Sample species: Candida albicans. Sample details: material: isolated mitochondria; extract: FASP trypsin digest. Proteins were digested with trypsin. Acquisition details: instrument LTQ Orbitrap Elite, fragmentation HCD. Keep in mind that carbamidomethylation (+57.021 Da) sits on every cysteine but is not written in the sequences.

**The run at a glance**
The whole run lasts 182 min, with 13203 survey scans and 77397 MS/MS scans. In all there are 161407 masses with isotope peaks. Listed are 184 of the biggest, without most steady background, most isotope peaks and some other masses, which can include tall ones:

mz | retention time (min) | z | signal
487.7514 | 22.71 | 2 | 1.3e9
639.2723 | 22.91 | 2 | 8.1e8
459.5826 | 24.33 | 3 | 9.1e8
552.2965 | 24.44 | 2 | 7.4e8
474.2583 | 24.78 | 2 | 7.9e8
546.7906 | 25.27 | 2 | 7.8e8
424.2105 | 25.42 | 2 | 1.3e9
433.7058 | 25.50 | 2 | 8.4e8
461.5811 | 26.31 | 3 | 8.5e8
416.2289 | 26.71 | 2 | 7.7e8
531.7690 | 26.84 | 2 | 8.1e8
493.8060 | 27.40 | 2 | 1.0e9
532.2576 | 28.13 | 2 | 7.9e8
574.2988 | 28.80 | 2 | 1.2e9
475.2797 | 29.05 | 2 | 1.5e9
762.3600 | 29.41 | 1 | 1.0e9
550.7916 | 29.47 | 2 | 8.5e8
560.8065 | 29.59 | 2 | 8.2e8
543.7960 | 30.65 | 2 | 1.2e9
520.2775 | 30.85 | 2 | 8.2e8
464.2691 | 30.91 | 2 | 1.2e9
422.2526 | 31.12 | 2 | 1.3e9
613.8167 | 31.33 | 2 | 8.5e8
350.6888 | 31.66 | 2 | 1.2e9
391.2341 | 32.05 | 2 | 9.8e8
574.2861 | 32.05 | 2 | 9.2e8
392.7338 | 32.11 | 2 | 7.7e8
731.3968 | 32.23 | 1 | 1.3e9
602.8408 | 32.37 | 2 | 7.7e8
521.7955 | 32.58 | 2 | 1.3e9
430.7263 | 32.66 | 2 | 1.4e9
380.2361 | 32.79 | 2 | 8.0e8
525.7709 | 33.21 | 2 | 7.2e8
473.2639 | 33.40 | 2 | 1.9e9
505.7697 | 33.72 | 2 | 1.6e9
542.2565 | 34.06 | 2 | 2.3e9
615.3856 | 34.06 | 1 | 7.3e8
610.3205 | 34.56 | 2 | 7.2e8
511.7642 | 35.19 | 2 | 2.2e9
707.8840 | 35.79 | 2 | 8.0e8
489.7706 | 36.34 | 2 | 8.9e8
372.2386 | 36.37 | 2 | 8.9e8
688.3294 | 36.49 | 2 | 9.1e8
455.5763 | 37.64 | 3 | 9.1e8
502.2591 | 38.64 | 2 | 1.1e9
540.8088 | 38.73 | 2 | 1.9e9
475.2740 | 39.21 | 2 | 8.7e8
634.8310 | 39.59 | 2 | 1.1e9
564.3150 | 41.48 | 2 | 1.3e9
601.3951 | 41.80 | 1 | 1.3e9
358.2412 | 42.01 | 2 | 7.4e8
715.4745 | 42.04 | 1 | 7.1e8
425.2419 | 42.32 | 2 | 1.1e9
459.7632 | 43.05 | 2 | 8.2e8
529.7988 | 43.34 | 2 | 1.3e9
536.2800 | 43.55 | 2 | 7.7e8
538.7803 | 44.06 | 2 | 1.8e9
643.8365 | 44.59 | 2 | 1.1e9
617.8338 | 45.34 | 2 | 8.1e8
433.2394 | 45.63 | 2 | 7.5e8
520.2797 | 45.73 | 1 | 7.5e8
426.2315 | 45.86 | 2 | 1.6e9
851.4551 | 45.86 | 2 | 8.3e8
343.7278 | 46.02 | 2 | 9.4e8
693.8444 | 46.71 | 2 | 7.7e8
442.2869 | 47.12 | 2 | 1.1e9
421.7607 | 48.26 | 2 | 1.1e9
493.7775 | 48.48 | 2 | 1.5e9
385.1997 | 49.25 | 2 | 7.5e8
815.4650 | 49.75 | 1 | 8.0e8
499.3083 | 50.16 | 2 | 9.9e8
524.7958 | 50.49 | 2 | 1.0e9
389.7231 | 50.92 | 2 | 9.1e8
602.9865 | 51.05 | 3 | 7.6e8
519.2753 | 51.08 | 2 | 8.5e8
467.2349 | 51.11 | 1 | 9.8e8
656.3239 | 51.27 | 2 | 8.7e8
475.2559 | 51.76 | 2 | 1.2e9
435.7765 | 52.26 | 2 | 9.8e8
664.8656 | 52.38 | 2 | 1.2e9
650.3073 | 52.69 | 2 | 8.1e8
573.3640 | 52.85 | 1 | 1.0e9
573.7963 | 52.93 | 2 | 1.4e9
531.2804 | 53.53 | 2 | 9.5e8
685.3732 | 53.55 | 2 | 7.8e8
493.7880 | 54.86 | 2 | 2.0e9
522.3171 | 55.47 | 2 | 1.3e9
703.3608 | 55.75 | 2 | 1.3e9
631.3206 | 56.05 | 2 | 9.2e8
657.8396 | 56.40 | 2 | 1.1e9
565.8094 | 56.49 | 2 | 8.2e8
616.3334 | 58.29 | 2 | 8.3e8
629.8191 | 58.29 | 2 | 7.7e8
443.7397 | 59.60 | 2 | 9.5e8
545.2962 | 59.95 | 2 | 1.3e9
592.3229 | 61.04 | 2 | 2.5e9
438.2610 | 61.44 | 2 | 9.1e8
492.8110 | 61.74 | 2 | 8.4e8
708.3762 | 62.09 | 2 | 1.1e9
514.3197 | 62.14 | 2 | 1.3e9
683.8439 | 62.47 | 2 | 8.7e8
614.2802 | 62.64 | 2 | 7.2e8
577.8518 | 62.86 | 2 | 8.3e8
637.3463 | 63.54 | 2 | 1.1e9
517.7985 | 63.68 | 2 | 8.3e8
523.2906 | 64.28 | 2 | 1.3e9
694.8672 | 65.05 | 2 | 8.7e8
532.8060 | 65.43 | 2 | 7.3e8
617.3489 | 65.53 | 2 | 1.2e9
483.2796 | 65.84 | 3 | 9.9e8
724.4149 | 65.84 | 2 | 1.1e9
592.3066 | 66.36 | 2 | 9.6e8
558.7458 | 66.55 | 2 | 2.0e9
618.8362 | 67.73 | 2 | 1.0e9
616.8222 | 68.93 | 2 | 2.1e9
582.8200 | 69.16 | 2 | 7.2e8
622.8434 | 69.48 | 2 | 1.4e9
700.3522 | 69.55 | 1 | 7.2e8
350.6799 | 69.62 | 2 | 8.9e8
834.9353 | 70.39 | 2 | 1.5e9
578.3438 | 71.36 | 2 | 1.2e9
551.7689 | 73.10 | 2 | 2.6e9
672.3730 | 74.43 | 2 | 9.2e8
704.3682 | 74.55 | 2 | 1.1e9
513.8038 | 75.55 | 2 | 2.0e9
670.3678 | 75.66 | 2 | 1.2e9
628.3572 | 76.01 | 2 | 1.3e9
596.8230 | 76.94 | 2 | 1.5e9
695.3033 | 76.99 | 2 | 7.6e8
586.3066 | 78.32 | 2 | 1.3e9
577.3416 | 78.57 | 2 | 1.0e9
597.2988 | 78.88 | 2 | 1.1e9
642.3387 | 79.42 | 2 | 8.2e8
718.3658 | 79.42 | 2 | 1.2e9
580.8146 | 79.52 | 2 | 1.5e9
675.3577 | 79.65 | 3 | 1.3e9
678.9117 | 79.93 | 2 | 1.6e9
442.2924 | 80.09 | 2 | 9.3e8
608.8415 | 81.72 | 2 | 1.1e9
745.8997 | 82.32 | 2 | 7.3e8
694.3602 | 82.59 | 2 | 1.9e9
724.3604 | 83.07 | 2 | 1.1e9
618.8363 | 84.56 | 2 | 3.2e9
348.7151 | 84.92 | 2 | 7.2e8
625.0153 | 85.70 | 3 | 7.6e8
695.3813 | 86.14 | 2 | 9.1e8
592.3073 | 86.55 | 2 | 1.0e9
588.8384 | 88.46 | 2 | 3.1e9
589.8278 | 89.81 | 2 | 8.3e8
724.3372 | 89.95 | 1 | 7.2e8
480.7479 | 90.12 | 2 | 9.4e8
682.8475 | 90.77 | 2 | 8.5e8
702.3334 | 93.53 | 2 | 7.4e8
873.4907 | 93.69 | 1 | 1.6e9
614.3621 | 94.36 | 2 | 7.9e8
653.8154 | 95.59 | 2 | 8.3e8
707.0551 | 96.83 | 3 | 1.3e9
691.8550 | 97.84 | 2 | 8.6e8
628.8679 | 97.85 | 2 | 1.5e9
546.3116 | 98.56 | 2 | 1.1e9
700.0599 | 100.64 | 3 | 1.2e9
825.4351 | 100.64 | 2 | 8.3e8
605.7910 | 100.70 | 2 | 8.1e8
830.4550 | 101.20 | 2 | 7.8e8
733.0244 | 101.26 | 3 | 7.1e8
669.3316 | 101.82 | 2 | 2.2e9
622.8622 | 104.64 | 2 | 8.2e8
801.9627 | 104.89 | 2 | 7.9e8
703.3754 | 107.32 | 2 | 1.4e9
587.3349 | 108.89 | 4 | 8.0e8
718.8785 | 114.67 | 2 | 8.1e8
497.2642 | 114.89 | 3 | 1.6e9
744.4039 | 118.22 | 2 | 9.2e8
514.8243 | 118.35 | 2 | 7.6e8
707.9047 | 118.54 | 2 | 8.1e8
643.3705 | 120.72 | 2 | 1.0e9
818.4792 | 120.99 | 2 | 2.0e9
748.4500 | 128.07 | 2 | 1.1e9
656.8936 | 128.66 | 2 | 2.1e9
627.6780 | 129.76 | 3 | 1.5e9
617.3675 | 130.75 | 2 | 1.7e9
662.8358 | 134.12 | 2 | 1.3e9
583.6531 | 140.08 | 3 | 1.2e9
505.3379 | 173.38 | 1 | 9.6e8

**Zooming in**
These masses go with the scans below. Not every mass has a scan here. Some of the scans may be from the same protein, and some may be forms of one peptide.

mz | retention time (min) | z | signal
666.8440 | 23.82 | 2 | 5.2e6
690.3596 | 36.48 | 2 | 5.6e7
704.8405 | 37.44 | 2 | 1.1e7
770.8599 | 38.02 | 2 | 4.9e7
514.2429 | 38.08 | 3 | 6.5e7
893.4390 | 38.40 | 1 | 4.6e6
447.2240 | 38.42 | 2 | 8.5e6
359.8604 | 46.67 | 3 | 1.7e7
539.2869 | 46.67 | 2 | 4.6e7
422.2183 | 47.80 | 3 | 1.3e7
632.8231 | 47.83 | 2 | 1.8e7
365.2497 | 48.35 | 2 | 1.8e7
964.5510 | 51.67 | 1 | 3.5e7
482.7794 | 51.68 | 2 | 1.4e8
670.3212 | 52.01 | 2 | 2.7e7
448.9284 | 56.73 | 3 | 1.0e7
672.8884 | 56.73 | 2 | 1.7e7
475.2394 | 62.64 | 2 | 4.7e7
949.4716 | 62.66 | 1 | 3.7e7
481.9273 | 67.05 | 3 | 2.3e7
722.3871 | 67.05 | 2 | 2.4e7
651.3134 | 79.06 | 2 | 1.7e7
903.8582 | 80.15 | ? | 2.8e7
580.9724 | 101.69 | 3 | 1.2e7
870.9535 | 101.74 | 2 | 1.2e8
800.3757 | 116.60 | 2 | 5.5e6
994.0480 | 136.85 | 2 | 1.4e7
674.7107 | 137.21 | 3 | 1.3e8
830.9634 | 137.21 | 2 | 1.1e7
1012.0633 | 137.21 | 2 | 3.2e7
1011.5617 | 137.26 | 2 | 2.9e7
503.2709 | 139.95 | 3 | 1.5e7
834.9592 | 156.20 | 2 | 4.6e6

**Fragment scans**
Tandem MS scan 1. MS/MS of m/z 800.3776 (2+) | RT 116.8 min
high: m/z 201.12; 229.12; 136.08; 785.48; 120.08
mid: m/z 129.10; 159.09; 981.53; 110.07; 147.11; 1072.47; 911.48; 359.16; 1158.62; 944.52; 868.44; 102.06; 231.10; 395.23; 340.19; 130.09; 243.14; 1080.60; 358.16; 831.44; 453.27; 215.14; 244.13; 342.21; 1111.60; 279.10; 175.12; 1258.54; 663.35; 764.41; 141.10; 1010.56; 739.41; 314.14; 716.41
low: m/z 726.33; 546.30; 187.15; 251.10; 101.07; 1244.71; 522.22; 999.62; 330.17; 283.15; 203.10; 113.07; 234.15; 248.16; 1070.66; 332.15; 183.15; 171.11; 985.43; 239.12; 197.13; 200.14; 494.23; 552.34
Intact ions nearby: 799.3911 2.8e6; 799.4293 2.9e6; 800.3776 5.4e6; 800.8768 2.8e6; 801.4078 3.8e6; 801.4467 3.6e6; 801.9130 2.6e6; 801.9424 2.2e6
Top hit: DILWSCVTYEADK - 99%
Source protein: Large ribosomal subunit protein uL4m (YML6, A0A1D8PQQ9)
Fragment ions:
mz,ion
102.06,imm E
129.10,y1-H2O
130.09,y1-NH3
136.08,imm Y
147.11,y1
159.09,imm W
201.12,a2
229.12,b2
244.13,y2-H2O
342.21,b3
726.33,y6
985.43,y8
1072.47,y9
1258.54,y10

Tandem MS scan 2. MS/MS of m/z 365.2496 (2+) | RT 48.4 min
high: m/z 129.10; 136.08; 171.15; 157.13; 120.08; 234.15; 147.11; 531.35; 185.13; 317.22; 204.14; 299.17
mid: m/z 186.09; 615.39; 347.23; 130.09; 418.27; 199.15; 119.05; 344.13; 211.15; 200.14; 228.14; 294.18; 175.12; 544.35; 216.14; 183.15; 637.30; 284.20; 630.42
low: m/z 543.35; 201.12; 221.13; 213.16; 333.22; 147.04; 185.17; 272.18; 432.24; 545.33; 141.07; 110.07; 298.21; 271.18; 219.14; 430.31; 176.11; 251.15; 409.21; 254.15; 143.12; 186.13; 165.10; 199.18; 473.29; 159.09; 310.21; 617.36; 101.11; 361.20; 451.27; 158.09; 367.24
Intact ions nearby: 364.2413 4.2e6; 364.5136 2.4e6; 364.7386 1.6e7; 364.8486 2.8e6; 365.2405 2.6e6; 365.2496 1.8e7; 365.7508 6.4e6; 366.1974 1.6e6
Top hit: VVLALSK - 99%
Source protein: Peroxisomal membrane protein 4 (CAALFM_C703260CA, Q5A5F3)
Fragment ions:
mz,ion
101.11,imm K
129.10,y1-H2O
130.09,y1-NH3
147.11,y1
171.15,a2
199.15,b2
201.12,y4-NH3++
216.14,y2-H2O
234.15,y2
284.20,int. VLA
298.21,int. LAL
347.23,y3
418.27,y4
531.35,y5
630.42,y6

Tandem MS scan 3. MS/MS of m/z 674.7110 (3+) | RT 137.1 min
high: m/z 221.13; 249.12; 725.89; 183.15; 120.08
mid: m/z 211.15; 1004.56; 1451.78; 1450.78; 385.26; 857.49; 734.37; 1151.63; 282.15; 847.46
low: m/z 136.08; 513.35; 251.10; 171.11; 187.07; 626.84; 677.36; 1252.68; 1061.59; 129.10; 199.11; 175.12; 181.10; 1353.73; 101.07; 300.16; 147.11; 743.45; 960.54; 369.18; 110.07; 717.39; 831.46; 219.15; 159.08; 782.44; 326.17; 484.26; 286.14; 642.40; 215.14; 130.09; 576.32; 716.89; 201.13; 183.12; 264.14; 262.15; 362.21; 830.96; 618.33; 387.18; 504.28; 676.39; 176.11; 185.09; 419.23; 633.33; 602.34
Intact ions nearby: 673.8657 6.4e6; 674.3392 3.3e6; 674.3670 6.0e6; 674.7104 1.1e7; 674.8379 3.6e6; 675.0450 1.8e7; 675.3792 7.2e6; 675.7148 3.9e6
Top hit: TFIPLPTTFFNTEKPIR - 99%
Source protein: Large ribosomal subunit protein uL4m (YML6, A0A1D8PQQ9)
Fragment ions:
mz,ion
120.08,imm F
171.11,int. PT-CO
175.12,y1
181.10,int. PT-H2O
183.15,int. IP-CO
199.11,int. PT
211.15,int. IP
221.13,a2
249.12,b2
282.15,int. PTT-H2O
300.16,int. PTT
362.21,b3
385.26,y3
513.35,y4
576.32,y9++
618.33,y10-NH3++
626.84,y10++
642.40,y5
677.36,y11++
716.89,y12-H2O++
717.39,y12-NH3++
725.89,y12++
743.45,y6
782.44,y13++
830.96,y14++
831.46,y14++ M+1
857.49,y7
1004.56,y8
1151.63,y9
1252.68,y10
1353.73,y11
1450.78,y12
1451.78,y12 M+1

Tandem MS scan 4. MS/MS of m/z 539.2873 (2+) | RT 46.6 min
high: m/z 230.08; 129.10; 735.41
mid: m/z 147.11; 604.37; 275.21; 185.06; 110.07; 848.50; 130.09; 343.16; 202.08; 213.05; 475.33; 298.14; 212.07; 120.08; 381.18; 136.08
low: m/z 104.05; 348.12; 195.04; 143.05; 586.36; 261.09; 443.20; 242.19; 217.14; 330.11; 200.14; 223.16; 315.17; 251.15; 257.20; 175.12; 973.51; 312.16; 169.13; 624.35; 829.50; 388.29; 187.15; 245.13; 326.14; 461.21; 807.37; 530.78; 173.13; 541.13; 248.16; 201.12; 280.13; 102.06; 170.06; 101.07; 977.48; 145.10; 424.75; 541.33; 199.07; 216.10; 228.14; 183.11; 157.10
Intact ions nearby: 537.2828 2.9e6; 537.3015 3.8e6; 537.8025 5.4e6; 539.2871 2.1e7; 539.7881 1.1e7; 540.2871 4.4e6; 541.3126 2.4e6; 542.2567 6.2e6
Top hit: DNLMESIKK - 99%
Source protein: Large ribosomal subunit protein uL4m (YML6, A0A1D8PQQ9)
Fragment ions:
mz,ion
102.06,imm E
104.05,imm M
129.10,y1-H2O
130.09,y1-NH3
147.11,y1
173.13,int. SI-CO
183.11,int. SI-H2O
200.14,int. NL-CO
201.12,int. SI
202.08,a2
212.07,b2-H2O
213.05,b2-NH3
217.14,int. LM-CO
228.14,int. NL
230.08,b2
242.19,int. IK
245.13,int. LM
257.20,y2-H2O
261.09,int. ME
275.21,y2
315.17,a3
326.14,b3-NH3
330.11,int. MES-H2O
343.16,b3
348.12,int. MES
388.29,y3
424.75,y7++
461.21,int. LMES
475.33,y4
530.78,parent-NH3++
586.36,y5-H2O
604.37,y5
735.41,y6
848.50,y7

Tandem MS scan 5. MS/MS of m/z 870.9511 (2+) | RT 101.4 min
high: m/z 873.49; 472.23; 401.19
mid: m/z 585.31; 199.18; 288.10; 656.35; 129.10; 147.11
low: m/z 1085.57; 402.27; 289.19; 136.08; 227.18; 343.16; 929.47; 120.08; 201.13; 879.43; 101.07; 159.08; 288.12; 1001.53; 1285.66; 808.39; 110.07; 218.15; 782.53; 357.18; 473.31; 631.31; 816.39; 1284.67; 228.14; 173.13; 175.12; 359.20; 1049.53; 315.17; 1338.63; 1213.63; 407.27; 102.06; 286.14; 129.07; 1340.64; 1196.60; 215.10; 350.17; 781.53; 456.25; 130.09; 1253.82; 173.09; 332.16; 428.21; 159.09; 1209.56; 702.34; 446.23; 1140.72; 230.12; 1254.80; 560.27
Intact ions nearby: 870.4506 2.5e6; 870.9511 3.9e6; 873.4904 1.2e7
Top hit: GAVDLAQGVINAANSPDK isolated at M+1 - 99%
Source protein: C-1-tetrahydrofolate synthase, cytoplasmic (MIS11, Q59SM8)
Fragment ions:
mz,ion
101.07,a2
129.07,b2
129.10,y1-H2O
130.09,y1-NH3
147.11,y1
228.14,b3
315.17,a4
343.16,b4
359.20,y3
446.23,y4
456.25,b5
560.27,y5
631.31,y6
702.34,y7
816.39,y8
929.47,y9
1085.57,y11
1196.60,y12-NH3
1213.63,y12
1284.67,y13
1285.66,y13 M+1

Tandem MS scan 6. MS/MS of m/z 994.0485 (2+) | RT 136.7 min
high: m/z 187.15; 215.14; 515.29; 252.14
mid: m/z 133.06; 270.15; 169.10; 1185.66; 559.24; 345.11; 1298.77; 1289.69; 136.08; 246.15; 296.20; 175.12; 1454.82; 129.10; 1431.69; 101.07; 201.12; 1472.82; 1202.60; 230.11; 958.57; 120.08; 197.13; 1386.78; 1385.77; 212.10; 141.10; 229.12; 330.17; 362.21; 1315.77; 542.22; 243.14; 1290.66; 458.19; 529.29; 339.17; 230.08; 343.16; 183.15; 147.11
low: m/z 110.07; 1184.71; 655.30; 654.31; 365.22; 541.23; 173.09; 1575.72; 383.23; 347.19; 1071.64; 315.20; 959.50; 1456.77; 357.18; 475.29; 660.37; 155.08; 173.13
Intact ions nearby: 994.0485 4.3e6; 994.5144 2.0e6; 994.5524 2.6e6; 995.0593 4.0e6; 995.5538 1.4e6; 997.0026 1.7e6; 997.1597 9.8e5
Top hit: ISNSLYISGPPGRNSRIR - 40%
Source protein: Origin recognition complex subunit 1 (FOB64_003048, A0A8H6BXW8), if the peptide is right
Fragment ions:
mz,ion
136.08,imm Y
173.13,a2
175.12,y1
201.12,b2
515.29,b5
1454.82,y13-H2O
1456.77,b14
1472.82,y13
Probably co-isolated: ATGLTLTQGWNNANALNTK (2+), giving y1 147.11, b2 173.09, b3 230.11, y3 362.21, y4 475.29, y6 660.37, y9 959.50, y11 1202.60

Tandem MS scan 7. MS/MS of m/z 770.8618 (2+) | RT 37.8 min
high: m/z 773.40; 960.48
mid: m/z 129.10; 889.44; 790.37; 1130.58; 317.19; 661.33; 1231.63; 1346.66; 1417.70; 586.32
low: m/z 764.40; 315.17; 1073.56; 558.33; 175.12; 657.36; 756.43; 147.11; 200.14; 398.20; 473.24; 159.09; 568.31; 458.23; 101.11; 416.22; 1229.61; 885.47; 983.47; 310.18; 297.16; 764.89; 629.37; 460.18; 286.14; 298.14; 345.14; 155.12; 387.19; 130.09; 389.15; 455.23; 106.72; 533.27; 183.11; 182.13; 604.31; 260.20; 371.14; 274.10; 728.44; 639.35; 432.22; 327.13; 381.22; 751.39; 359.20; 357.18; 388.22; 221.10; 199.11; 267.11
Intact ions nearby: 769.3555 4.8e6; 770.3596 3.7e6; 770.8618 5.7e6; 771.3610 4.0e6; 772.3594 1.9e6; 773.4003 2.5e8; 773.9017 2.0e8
Top hit: LGDANSPHMDNEIK - 90%
Source protein: Large ribosomal subunit protein uL4m (YML6, A0A1D8PQQ9)
Fragment ions:
mz,ion
101.11,imm K
129.10,y1-H2O
130.09,y1-NH3
147.11,y1
260.20,y2
286.14,b3
357.18,b4
983.47,y8

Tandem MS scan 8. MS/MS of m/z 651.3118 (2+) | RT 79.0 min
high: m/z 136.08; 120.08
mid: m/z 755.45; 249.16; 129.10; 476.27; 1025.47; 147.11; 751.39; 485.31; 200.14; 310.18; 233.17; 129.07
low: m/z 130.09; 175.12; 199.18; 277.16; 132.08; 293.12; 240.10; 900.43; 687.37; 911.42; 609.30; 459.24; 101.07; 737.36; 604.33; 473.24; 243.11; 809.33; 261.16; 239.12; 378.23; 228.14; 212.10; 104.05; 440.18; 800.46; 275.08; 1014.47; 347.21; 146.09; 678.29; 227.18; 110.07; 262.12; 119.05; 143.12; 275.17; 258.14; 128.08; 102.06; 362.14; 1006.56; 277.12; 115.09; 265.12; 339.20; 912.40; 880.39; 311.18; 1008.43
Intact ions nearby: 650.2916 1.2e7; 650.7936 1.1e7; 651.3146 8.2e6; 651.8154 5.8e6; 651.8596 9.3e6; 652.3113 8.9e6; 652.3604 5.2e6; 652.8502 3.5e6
Top hit: YLNCFQPGFR - 99%
Source protein: Peroxisomal membrane protein 4 (CAALFM_C703260CA, Q5A5F3)
Fragment ions:
mz,ion
101.07,imm Q
120.08,imm F
136.08,imm Y
175.12,y1
200.14,int. LN-CO
228.14,int. LN
249.16,a2
275.08,int. NC
277.16,b2
459.24,y4-NH3
476.27,y4
751.39,y6
809.33,b6-NH3
911.42,y7
1008.43,y8-NH3
1025.47,y8
Probably co-isolated: AAFNYQFDATR (2+), giving y3 347.21, y5 609.30, y6 737.36, y7 900.43, y8 1014.47

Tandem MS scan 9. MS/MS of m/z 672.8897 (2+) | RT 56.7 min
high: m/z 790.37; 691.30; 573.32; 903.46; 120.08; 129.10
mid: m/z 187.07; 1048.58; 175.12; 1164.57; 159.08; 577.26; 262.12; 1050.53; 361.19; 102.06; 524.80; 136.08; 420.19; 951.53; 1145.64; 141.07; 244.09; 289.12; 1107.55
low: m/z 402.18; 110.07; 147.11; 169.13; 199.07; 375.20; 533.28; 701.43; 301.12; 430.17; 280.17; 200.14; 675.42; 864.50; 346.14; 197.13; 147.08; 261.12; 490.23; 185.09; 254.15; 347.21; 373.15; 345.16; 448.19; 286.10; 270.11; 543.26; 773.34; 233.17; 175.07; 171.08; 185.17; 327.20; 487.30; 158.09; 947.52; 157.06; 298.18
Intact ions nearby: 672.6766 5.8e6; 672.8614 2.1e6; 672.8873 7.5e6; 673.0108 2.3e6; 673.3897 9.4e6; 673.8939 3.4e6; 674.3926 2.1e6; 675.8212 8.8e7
Top hit: AKPPSYTLAQLR - 99%
Source protein: Large ribosomal subunit protein uL4m (YML6, A0A1D8PQQ9)
Fragment ions:
mz,ion
136.08,imm Y
158.09,y1-NH3
175.12,y1
200.14,b2
280.17,b3-NH3
487.30,y4
524.80,y9++
573.32,y10++
701.43,y6
864.50,y7
951.53,y8
1048.58,y9
1145.64,y10

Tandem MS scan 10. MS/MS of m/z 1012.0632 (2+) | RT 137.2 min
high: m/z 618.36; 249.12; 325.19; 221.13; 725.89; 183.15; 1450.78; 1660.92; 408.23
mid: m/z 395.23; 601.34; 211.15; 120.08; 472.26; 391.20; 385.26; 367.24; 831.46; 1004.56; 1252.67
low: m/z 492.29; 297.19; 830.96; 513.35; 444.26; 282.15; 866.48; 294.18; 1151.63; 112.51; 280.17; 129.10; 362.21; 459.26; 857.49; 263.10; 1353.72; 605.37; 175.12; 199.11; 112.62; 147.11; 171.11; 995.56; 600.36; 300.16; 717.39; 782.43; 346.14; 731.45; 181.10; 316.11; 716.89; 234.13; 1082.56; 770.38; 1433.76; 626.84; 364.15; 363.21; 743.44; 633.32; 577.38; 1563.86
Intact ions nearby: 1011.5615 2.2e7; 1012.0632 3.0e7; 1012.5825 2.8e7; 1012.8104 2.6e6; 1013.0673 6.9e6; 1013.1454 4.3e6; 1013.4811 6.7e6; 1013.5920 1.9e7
Top hit: TFIPLPTTFFNTEKPIR isolated at M+1 - 99%
Source protein: Large ribosomal subunit protein uL4m (YML6, A0A1D8PQQ9)
Fragment ions:
mz,ion
120.08,imm F
171.11,int. PT-CO
175.12,y1
181.10,int. PT-H2O
183.15,int. IP-CO
199.11,int. PT
211.15,int. IP
221.13,a2
249.12,b2
282.15,int. PTT-H2O
300.16,int. PTT
362.21,b3
385.26,y3
459.26,b4
513.35,y4
626.84,y10++
716.89,y12-H2O++
717.39,y12-H2O++ M+1
725.89,y12++
743.44,y6
782.43,y13++
830.96,y14++
831.46,y14++ M+1
857.49,y7
1004.56,y8
1151.63,y9
1252.67,y10
1353.72,y11
1433.76,y12-NH3
1450.78,y12
1563.86,y13
1660.92,y14

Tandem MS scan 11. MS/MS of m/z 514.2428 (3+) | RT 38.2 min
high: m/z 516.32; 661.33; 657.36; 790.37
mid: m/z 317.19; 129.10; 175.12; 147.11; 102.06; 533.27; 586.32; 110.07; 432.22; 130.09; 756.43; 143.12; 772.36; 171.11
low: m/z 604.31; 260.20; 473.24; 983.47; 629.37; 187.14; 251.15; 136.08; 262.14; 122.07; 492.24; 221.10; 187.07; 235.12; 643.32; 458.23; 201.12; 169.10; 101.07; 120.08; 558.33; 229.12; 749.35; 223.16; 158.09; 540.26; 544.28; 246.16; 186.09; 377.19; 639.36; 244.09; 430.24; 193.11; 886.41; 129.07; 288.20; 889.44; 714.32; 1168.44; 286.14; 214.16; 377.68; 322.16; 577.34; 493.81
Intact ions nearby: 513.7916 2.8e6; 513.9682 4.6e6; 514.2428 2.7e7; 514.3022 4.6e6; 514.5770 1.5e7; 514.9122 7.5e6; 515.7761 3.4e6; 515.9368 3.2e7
The same neutral mass as scan 7, in a different charge state and at about the same time. Shared peaks include that scan's b3, y1, y2 and y8.
Top hit: LGDANSPHMDNEIK - 99%
Source protein: Large ribosomal subunit protein uL4m (YML6, A0A1D8PQQ9)
Fragment ions:
mz,ion
102.06,imm E
110.07,imm H
129.10,y1-H2O
130.09,y1-NH3
143.12,a2
147.11,y1
171.11,b2
260.20,y2
286.14,b3
492.24,y8++
714.32,y13++
749.35,y6
886.41,y7
983.47,y8

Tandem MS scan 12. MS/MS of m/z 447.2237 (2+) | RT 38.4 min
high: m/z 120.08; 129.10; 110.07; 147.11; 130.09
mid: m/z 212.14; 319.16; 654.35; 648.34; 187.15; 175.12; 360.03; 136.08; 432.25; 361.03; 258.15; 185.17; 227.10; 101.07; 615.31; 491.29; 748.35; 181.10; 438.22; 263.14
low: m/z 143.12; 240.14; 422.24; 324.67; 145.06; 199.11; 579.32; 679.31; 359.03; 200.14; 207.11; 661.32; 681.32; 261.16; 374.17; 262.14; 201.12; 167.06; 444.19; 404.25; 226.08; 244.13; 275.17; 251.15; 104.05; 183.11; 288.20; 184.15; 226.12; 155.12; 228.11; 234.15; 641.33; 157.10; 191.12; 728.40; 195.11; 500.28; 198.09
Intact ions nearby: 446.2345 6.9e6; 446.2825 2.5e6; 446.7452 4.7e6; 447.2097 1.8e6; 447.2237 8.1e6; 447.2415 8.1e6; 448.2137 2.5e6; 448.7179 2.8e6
Top hit: QDAFLGDK - 99%
Source protein: Peroxisomal membrane protein 4 (CAALFM_C703260CA, Q5A5F3)
Fragment ions:
mz,ion
101.07,a1
120.08,imm F
129.10,y1-H2O
130.09,y1-NH3
147.11,y1
226.08,b2-H2O
244.13,y2-H2O
319.16,y3
432.25,y4
438.22,parent-H2O++
444.19,b4-H2O
579.32,y5
748.35,y7-NH3

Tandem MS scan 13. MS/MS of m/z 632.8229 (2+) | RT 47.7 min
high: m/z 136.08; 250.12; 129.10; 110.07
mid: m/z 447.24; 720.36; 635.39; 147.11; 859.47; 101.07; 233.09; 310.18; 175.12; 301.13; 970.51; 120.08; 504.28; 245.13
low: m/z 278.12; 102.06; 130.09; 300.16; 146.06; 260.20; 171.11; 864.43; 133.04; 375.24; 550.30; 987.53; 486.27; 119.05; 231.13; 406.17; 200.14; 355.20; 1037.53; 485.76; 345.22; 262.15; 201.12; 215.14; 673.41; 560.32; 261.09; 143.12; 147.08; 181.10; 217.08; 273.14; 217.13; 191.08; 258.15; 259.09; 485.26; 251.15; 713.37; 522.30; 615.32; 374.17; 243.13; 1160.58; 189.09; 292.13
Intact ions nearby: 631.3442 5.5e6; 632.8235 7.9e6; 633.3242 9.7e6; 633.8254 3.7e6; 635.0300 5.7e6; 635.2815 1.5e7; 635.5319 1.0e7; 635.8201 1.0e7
Top hit: NYQGELIHYK - 99%
Source protein: Peroxisomal membrane protein 4 (CAALFM_C703260CA, Q5A5F3)
Fragment ions:
mz,ion
101.07,imm Q
102.06,imm E
110.07,imm H
129.10,y1-H2O
130.09,y1-NH3
136.08,imm Y
147.11,y1
215.14,int. EL-CO
243.13,int. EL
250.12,a2
251.15,int. IH
261.09,b2-NH3
273.14,int. HY-CO
278.12,b2
292.13,int. YQ
300.16,int. GEL
301.13,int. HY
310.18,y2
406.17,b3
447.24,y3
485.26,y8-H2O++
485.76,y8-NH3++
560.32,y4
673.41,y5
859.47,y7
970.51,y8-NH3
987.53,y8

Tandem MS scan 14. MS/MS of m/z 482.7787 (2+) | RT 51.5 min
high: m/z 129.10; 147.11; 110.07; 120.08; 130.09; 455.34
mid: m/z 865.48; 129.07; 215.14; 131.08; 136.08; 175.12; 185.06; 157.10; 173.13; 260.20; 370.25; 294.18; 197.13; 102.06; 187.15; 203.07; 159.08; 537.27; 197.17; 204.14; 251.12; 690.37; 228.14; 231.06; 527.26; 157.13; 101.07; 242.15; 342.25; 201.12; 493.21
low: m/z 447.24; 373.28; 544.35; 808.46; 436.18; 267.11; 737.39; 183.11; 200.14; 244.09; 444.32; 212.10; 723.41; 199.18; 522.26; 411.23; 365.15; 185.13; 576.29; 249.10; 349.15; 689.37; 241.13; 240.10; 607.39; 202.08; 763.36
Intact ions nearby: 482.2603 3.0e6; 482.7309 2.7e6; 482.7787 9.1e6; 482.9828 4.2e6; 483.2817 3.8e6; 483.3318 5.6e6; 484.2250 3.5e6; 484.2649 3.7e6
Top hit: VGSNYAILK - 99%
Source protein: Large ribosomal subunit protein uL4m (YML6, A0A1D8PQQ9)
Fragment ions:
mz,ion
129.10,a2
130.09,y1-NH3
136.08,imm Y
147.11,y1
157.10,b2
260.20,y2
349.15,int. NYA
365.15,int. SNY
373.28,y3
436.18,int. SNYA
444.32,y4
607.39,y5
808.46,y7
865.48,y8

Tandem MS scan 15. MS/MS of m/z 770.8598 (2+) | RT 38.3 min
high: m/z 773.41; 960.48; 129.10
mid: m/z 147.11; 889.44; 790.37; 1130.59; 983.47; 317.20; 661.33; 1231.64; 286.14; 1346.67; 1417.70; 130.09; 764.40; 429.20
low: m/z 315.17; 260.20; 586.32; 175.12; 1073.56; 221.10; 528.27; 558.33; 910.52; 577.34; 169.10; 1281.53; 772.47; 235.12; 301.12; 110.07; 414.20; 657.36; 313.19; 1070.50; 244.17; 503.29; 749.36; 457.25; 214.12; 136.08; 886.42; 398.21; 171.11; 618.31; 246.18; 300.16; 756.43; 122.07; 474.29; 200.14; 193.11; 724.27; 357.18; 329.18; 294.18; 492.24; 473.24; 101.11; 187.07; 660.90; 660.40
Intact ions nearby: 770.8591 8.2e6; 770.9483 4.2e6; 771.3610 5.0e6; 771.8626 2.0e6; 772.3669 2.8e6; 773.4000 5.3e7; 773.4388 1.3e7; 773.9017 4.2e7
Same neutral mass as scan 11, at another charge and at about the same time. Recurring here: scan 11's b2, b3, y1, y2, y6, y7, y8 and y8++.
Top hit: LGDANSPHMDNEIK - 99%
Source protein: Large ribosomal subunit protein uL4m (YML6, A0A1D8PQQ9)
Fragment ions:
mz,ion
101.11,imm K
110.07,imm H
129.10,y1-H2O
130.09,y1-NH3
147.11,y1
171.11,b2
260.20,y2
286.14,b3
329.18,a4
357.18,b4
492.24,y8++
503.29,y4
618.31,y5
749.36,y6
886.42,y7
983.47,y8
1070.50,y9
1281.53,b12

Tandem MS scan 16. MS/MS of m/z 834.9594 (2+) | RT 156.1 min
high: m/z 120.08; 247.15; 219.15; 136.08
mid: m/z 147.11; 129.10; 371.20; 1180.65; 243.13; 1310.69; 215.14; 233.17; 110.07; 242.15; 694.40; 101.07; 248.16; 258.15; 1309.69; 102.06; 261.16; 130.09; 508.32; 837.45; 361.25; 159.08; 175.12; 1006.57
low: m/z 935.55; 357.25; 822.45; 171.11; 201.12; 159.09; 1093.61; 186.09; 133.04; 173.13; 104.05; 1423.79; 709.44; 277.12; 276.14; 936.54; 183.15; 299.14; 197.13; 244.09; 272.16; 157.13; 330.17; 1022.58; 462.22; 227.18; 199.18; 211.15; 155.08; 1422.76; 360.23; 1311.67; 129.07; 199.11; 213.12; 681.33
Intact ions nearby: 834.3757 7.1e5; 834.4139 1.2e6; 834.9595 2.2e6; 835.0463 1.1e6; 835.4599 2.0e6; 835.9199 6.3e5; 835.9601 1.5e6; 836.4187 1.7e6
Top hit: VFIESSALQWFITK - 99%
Source protein: Large ribosomal subunit protein uL4m (YML6, A0A1D8PQQ9)
Fragment ions:
mz,ion
101.07,imm Q
102.06,imm E
120.08,imm F
129.10,y1-H2O
130.09,y1-NH3
147.11,y1
159.08,int. SA
159.09,imm W
197.13,int. IT-H2O
215.14,int. IT
219.15,a2
233.17,int. FI-CO
242.15,int. LQ
243.13,int. IE
247.15,b2
248.16,y2
261.16,int. FI
272.16,int. SAL
360.23,b3
361.25,y3
462.22,int. QWF
508.32,y4
694.40,y5
822.45,y6
935.55,y7
1006.57,y8
1093.61,y9
1180.65,y10
1309.69,y11
1310.69,y11 M+1
1422.76,y12

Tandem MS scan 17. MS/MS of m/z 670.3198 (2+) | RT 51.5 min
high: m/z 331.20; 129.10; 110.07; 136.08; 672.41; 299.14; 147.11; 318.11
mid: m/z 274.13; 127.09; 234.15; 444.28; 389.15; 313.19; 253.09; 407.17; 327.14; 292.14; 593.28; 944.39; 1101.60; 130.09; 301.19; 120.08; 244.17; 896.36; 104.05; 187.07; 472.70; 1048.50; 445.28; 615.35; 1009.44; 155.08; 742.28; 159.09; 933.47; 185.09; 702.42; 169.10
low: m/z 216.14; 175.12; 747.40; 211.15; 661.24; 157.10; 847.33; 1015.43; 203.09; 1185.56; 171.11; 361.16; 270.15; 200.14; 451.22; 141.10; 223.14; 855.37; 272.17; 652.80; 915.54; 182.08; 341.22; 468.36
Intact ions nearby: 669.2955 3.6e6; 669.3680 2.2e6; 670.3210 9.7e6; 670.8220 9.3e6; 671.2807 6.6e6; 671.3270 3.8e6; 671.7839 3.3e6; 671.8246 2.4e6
Top hit: GPHDWSTDLPSK - 99%
Source protein: Large ribosomal subunit protein uL4m (YML6, A0A1D8PQQ9)
Fragment ions:
mz,ion
110.07,imm H
127.09,a2
129.10,y1-H2O
130.09,y1-NH3
147.11,y1
155.08,b2
157.10,int. PS-CO
159.09,imm W
185.09,int. PS
211.15,int. LP
216.14,y2-H2O
234.15,y2
253.09,int. HD
274.13,b3-H2O
292.14,b3
313.19,y3-H2O
331.20,y3
407.17,b4
444.28,y4
593.28,y10++
747.40,y7
896.36,b8
933.47,y8
1009.44,b9
1048.50,y9
1185.56,y10

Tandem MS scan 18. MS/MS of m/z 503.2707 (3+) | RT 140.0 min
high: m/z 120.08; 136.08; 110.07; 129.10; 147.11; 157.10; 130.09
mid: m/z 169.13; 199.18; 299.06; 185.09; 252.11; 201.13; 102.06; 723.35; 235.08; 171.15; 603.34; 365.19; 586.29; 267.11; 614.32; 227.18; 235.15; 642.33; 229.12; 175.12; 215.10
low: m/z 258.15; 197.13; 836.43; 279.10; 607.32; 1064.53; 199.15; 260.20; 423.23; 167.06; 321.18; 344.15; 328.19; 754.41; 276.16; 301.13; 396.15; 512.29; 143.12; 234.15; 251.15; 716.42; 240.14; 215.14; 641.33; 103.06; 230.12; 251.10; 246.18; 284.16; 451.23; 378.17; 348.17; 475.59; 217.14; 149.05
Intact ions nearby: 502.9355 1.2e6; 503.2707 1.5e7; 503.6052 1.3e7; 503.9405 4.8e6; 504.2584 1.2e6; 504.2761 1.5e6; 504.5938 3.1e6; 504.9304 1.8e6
Top hit: unassigned

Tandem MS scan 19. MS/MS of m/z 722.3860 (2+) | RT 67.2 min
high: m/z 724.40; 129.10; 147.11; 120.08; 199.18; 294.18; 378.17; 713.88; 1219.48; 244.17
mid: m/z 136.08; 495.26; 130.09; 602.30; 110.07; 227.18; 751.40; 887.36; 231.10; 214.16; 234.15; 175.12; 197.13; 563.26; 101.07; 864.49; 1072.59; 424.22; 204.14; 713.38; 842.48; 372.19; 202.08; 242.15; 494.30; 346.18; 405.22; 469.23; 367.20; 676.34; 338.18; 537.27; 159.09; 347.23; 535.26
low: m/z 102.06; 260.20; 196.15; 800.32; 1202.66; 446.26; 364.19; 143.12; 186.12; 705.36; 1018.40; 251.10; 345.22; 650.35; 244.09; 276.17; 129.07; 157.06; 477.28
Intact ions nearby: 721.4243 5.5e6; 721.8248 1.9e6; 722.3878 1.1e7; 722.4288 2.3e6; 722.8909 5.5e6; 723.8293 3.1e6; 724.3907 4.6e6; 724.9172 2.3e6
Top hit: KGGEPLFLPCTPK - 90%
Source protein: C-1-tetrahydrofolate synthase, cytoplasmic (MIS11, Q59SM8)
Fragment ions:
mz,ion
102.06,imm E
120.08,imm F
129.10,y1-H2O
130.09,y1-NH3
147.11,y1
186.12,b2
244.09,int. GGE
244.17,y2
345.22,y3
372.19,b4
602.30,y5
713.38,parent-H2O++
713.88,parent-NH3++
842.48,b8
1072.59,y9
Probably co-isolated: LISNMSTDDMYR (2+), giving y1 175.12, b2 227.18, y2 338.18, y3 469.23, y6 800.32, y7 887.36, y8 1018.40, y10 1219.48

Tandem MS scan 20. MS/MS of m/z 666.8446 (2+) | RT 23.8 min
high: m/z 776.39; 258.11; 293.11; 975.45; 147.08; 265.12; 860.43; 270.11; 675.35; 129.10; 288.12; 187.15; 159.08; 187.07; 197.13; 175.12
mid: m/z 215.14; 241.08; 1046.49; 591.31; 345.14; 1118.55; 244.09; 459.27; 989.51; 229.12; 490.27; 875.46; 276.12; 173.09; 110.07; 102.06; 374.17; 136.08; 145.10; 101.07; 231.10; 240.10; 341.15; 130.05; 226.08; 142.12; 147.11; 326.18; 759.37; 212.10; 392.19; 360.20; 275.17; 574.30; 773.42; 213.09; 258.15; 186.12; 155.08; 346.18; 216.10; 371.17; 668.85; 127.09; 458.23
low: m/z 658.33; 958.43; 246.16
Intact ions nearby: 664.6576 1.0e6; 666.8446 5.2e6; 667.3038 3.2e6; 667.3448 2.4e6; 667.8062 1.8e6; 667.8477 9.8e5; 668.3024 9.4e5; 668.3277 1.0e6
Top hit: ITENVGQTSQQK - 99%
Source protein: Exm2p (EXM2, Q5A0Y0)
Fragment ions:
mz,ion
101.07,imm Q
102.06,imm E
129.10,y1-H2O
147.11,y1
187.15,a2
197.13,b2-H2O
215.14,b2
258.15,y2-NH3
275.17,y2
326.18,b3-H2O
345.14,int. TEN
374.17,int. GQTS
458.23,b4
490.27,y4
591.31,y5
658.33,parent-NH3++
759.37,y7-NH3
776.39,y7
875.46,y8
989.51,y9
1118.55,y10
Probably co-isolated: DATADGQTDVNAR (2+), giving y1 175.12, b2 187.07, y2 246.16, b3 288.12, y3 360.20, y4 459.27, y5 574.30, y6 675.35, y8 860.43, y9 975.45, y10 1046.49

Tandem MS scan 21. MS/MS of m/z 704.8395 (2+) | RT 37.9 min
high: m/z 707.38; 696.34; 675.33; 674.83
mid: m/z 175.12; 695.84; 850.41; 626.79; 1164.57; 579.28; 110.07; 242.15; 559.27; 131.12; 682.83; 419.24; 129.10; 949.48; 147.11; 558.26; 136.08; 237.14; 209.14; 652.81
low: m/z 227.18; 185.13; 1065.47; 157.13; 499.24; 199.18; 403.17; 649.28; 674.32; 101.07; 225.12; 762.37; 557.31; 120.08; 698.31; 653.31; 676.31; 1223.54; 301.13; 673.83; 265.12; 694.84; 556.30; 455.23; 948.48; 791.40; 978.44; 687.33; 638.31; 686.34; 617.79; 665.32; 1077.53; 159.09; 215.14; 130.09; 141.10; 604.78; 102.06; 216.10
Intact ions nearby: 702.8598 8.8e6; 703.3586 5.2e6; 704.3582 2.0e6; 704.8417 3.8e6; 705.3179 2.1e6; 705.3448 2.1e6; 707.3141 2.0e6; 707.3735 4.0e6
Top hit: LAGTSSELSEEER isolated at M+1 - 90%
Source protein: C-1-tetrahydrofolate synthase, cytoplasmic (MIS11, Q59SM8)
Fragment ions:
mz,ion
102.06,imm E
157.13,a2
175.12,y1
185.13,b2
242.15,b3
649.28,y5
762.37,y6
978.44,y8
1065.47,y9
1223.54,y11

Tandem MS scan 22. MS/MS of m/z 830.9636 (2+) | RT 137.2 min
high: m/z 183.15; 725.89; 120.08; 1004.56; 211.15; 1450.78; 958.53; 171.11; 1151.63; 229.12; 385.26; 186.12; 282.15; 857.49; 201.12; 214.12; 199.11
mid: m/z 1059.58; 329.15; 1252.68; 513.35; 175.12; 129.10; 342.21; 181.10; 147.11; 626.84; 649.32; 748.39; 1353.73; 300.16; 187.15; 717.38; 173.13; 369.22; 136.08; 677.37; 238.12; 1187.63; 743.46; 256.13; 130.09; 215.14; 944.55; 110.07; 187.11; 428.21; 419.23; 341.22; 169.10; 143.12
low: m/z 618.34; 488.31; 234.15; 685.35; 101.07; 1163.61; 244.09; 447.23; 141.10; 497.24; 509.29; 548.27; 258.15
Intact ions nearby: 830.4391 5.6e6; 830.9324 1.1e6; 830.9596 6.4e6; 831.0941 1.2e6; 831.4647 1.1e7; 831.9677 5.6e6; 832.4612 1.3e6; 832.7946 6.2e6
Against scan 3, this peptide measures about 361.20 Da lighter. The two peak together, so the shorter may have broken off the longer in the ion source. Shared peaks include scan 3's y8, y9, y10, y10++, y11, y11++, y12 and y12++.
Top hit: PLPTTFFNTEKPIR - 99%
Source protein: Large ribosomal subunit protein uL4m (YML6, A0A1D8PQQ9)
Fragment ions:
mz,ion
120.08,imm F
171.11,int. PT-CO
175.12,y1
181.10,int. PT-H2O
183.15,a2
199.11,int. PT
211.15,b2
258.15,int. EK
282.15,int. PTT-H2O
300.16,int. PTT
385.26,y3
447.23,int. PTTF
513.35,y4
626.84,y10++
677.37,y11++
717.38,y12-NH3++
725.89,y12++
857.49,y7
1004.56,y8
1151.63,y9
1252.68,y10
1353.73,y11
1450.78,y12

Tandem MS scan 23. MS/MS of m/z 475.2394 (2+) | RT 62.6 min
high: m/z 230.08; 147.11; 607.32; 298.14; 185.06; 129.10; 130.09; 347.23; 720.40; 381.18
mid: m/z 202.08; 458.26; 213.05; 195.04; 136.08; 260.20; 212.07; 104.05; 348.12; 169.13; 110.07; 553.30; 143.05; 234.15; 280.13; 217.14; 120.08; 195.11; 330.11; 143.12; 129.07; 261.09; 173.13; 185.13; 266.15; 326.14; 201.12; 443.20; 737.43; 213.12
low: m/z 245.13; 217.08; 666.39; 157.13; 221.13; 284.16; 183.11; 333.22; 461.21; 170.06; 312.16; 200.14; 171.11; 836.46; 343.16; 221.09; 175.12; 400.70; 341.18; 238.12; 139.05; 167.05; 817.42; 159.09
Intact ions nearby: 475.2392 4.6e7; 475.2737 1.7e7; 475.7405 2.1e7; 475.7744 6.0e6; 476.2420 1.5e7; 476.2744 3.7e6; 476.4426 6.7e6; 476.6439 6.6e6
Compared with scan 4, the neutral mass is about 128.10 Da lighter. Recurring here: scan 4's b2, b3 and y1. Moved by the same mass: scan 4's y3 to 260.20 (y2 here), y4 to 347.23 (y3 here), y6 to 607.32 (y5 here), y7 to 720.40 (y6 here).
Top hit: DNLMESIK - 98%
Source protein: Large ribosomal subunit protein uL4m (YML6, A0A1D8PQQ9)
Fragment ions:
mz,ion
104.05,imm M
129.10,y1-H2O
130.09,y1-NH3
147.11,y1
173.13,int. SI-CO
183.11,int. SI-H2O
201.12,int. SI
202.08,a2
212.07,b2-H2O
213.05,b2-NH3
217.08,int. ES
217.14,int. LM-CO
230.08,b2
245.13,int. LM
260.20,y2
261.09,int. ME
326.14,b3-NH3
330.11,int. MES-H2O
343.16,b3
347.23,y3
348.12,int. MES
458.26,y4-H2O
461.21,int. LMES
607.32,y5
720.40,y6
817.42,y7-NH3

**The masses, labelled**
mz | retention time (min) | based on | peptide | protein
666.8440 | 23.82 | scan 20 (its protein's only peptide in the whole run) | ITENVGQTSQQK | EXM2 (rests on one peptide)
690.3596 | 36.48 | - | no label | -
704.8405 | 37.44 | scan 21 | LAGTSSELSEEER isolated at M+1 | MIS11
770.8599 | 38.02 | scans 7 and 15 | LGDANSPHMDNEIK | YML6
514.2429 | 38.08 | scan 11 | LGDANSPHMDNEIK | YML6
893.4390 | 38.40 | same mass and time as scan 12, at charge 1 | QDAFLGDK | Peroxisomal membrane protein 4 (Q5A5F3)
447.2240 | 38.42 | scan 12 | QDAFLGDK | Peroxisomal membrane protein 4 (Q5A5F3)
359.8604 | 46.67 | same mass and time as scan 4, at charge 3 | DNLMESIKK | YML6
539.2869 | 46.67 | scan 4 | DNLMESIKK | YML6
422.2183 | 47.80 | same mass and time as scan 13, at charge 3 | NYQGELIHYK | Peroxisomal membrane protein 4 (Q5A5F3)
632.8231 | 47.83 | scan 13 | NYQGELIHYK | Peroxisomal membrane protein 4 (Q5A5F3)
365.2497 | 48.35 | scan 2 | VVLALSK | Peroxisomal membrane protein 4 (Q5A5F3)
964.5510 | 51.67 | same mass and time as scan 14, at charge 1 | VGSNYAILK | YML6
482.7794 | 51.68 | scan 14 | VGSNYAILK | YML6
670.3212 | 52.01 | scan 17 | GPHDWSTDLPSK | YML6
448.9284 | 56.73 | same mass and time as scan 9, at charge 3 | AKPPSYTLAQLR | YML6
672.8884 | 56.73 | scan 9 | AKPPSYTLAQLR | YML6
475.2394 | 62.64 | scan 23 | DNLMESIK | YML6
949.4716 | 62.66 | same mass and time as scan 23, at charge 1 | DNLMESIK | YML6
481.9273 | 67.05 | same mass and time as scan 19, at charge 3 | KGGEPLFLPCTPK | MIS11
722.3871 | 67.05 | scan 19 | KGGEPLFLPCTPK | MIS11
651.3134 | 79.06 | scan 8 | YLNCFQPGFR | Peroxisomal membrane protein 4 (Q5A5F3)
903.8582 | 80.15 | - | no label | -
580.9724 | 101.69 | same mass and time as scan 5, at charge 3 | GAVDLAQGVINAANSPDK isolated at M+1 | MIS11
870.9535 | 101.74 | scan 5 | GAVDLAQGVINAANSPDK isolated at M+1 | MIS11
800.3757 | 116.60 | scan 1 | DILWSCVTYEADK | YML6
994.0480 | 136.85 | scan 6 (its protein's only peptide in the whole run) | ISNSLYISGPPGRNSRIR (only a guess) | Origin recognition complex subunit 1 (A0A8H6BXW8), if the peptide is right (rests on one peptide)
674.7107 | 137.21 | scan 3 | TFIPLPTTFFNTEKPIR | YML6
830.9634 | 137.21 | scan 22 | PLPTTFFNTEKPIR | YML6
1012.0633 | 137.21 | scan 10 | TFIPLPTTFFNTEKPIR isolated at M+1 | YML6
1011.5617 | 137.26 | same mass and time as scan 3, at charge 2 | TFIPLPTTFFNTEKPIR | YML6
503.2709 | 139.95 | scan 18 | no label | -
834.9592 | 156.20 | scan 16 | VFIESSALQWFITK | YML6

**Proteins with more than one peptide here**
- Scans 1, 3, 4, 7, 9, 10, 11, 14, 15, 16, 17, 22 and 23: 10 peptides of Large ribosomal subunit protein uL4m (YML6, A0A1D8PQQ9). These scans cover residues 39-50, 59-75, 77-89, 92-100, 121-134, 140-151, 210-218 and 262-275 of its 278 residues.
- Scans 2, 8, 12 and 13: 4 peptides of Peroxisomal membrane protein 4 (CAALFM_C703260CA, Q5A5F3). These scans cover residues 80-87, 128-134 and 140-159 of its 228 residues.
- Scans 5, 19 and 21: 3 peptides of C-1-tetrahydrofolate synthase, cytoplasmic (MIS11, Q59SM8). These scans cover residues 135-147, 657-669 and 805-822 of its 946 residues.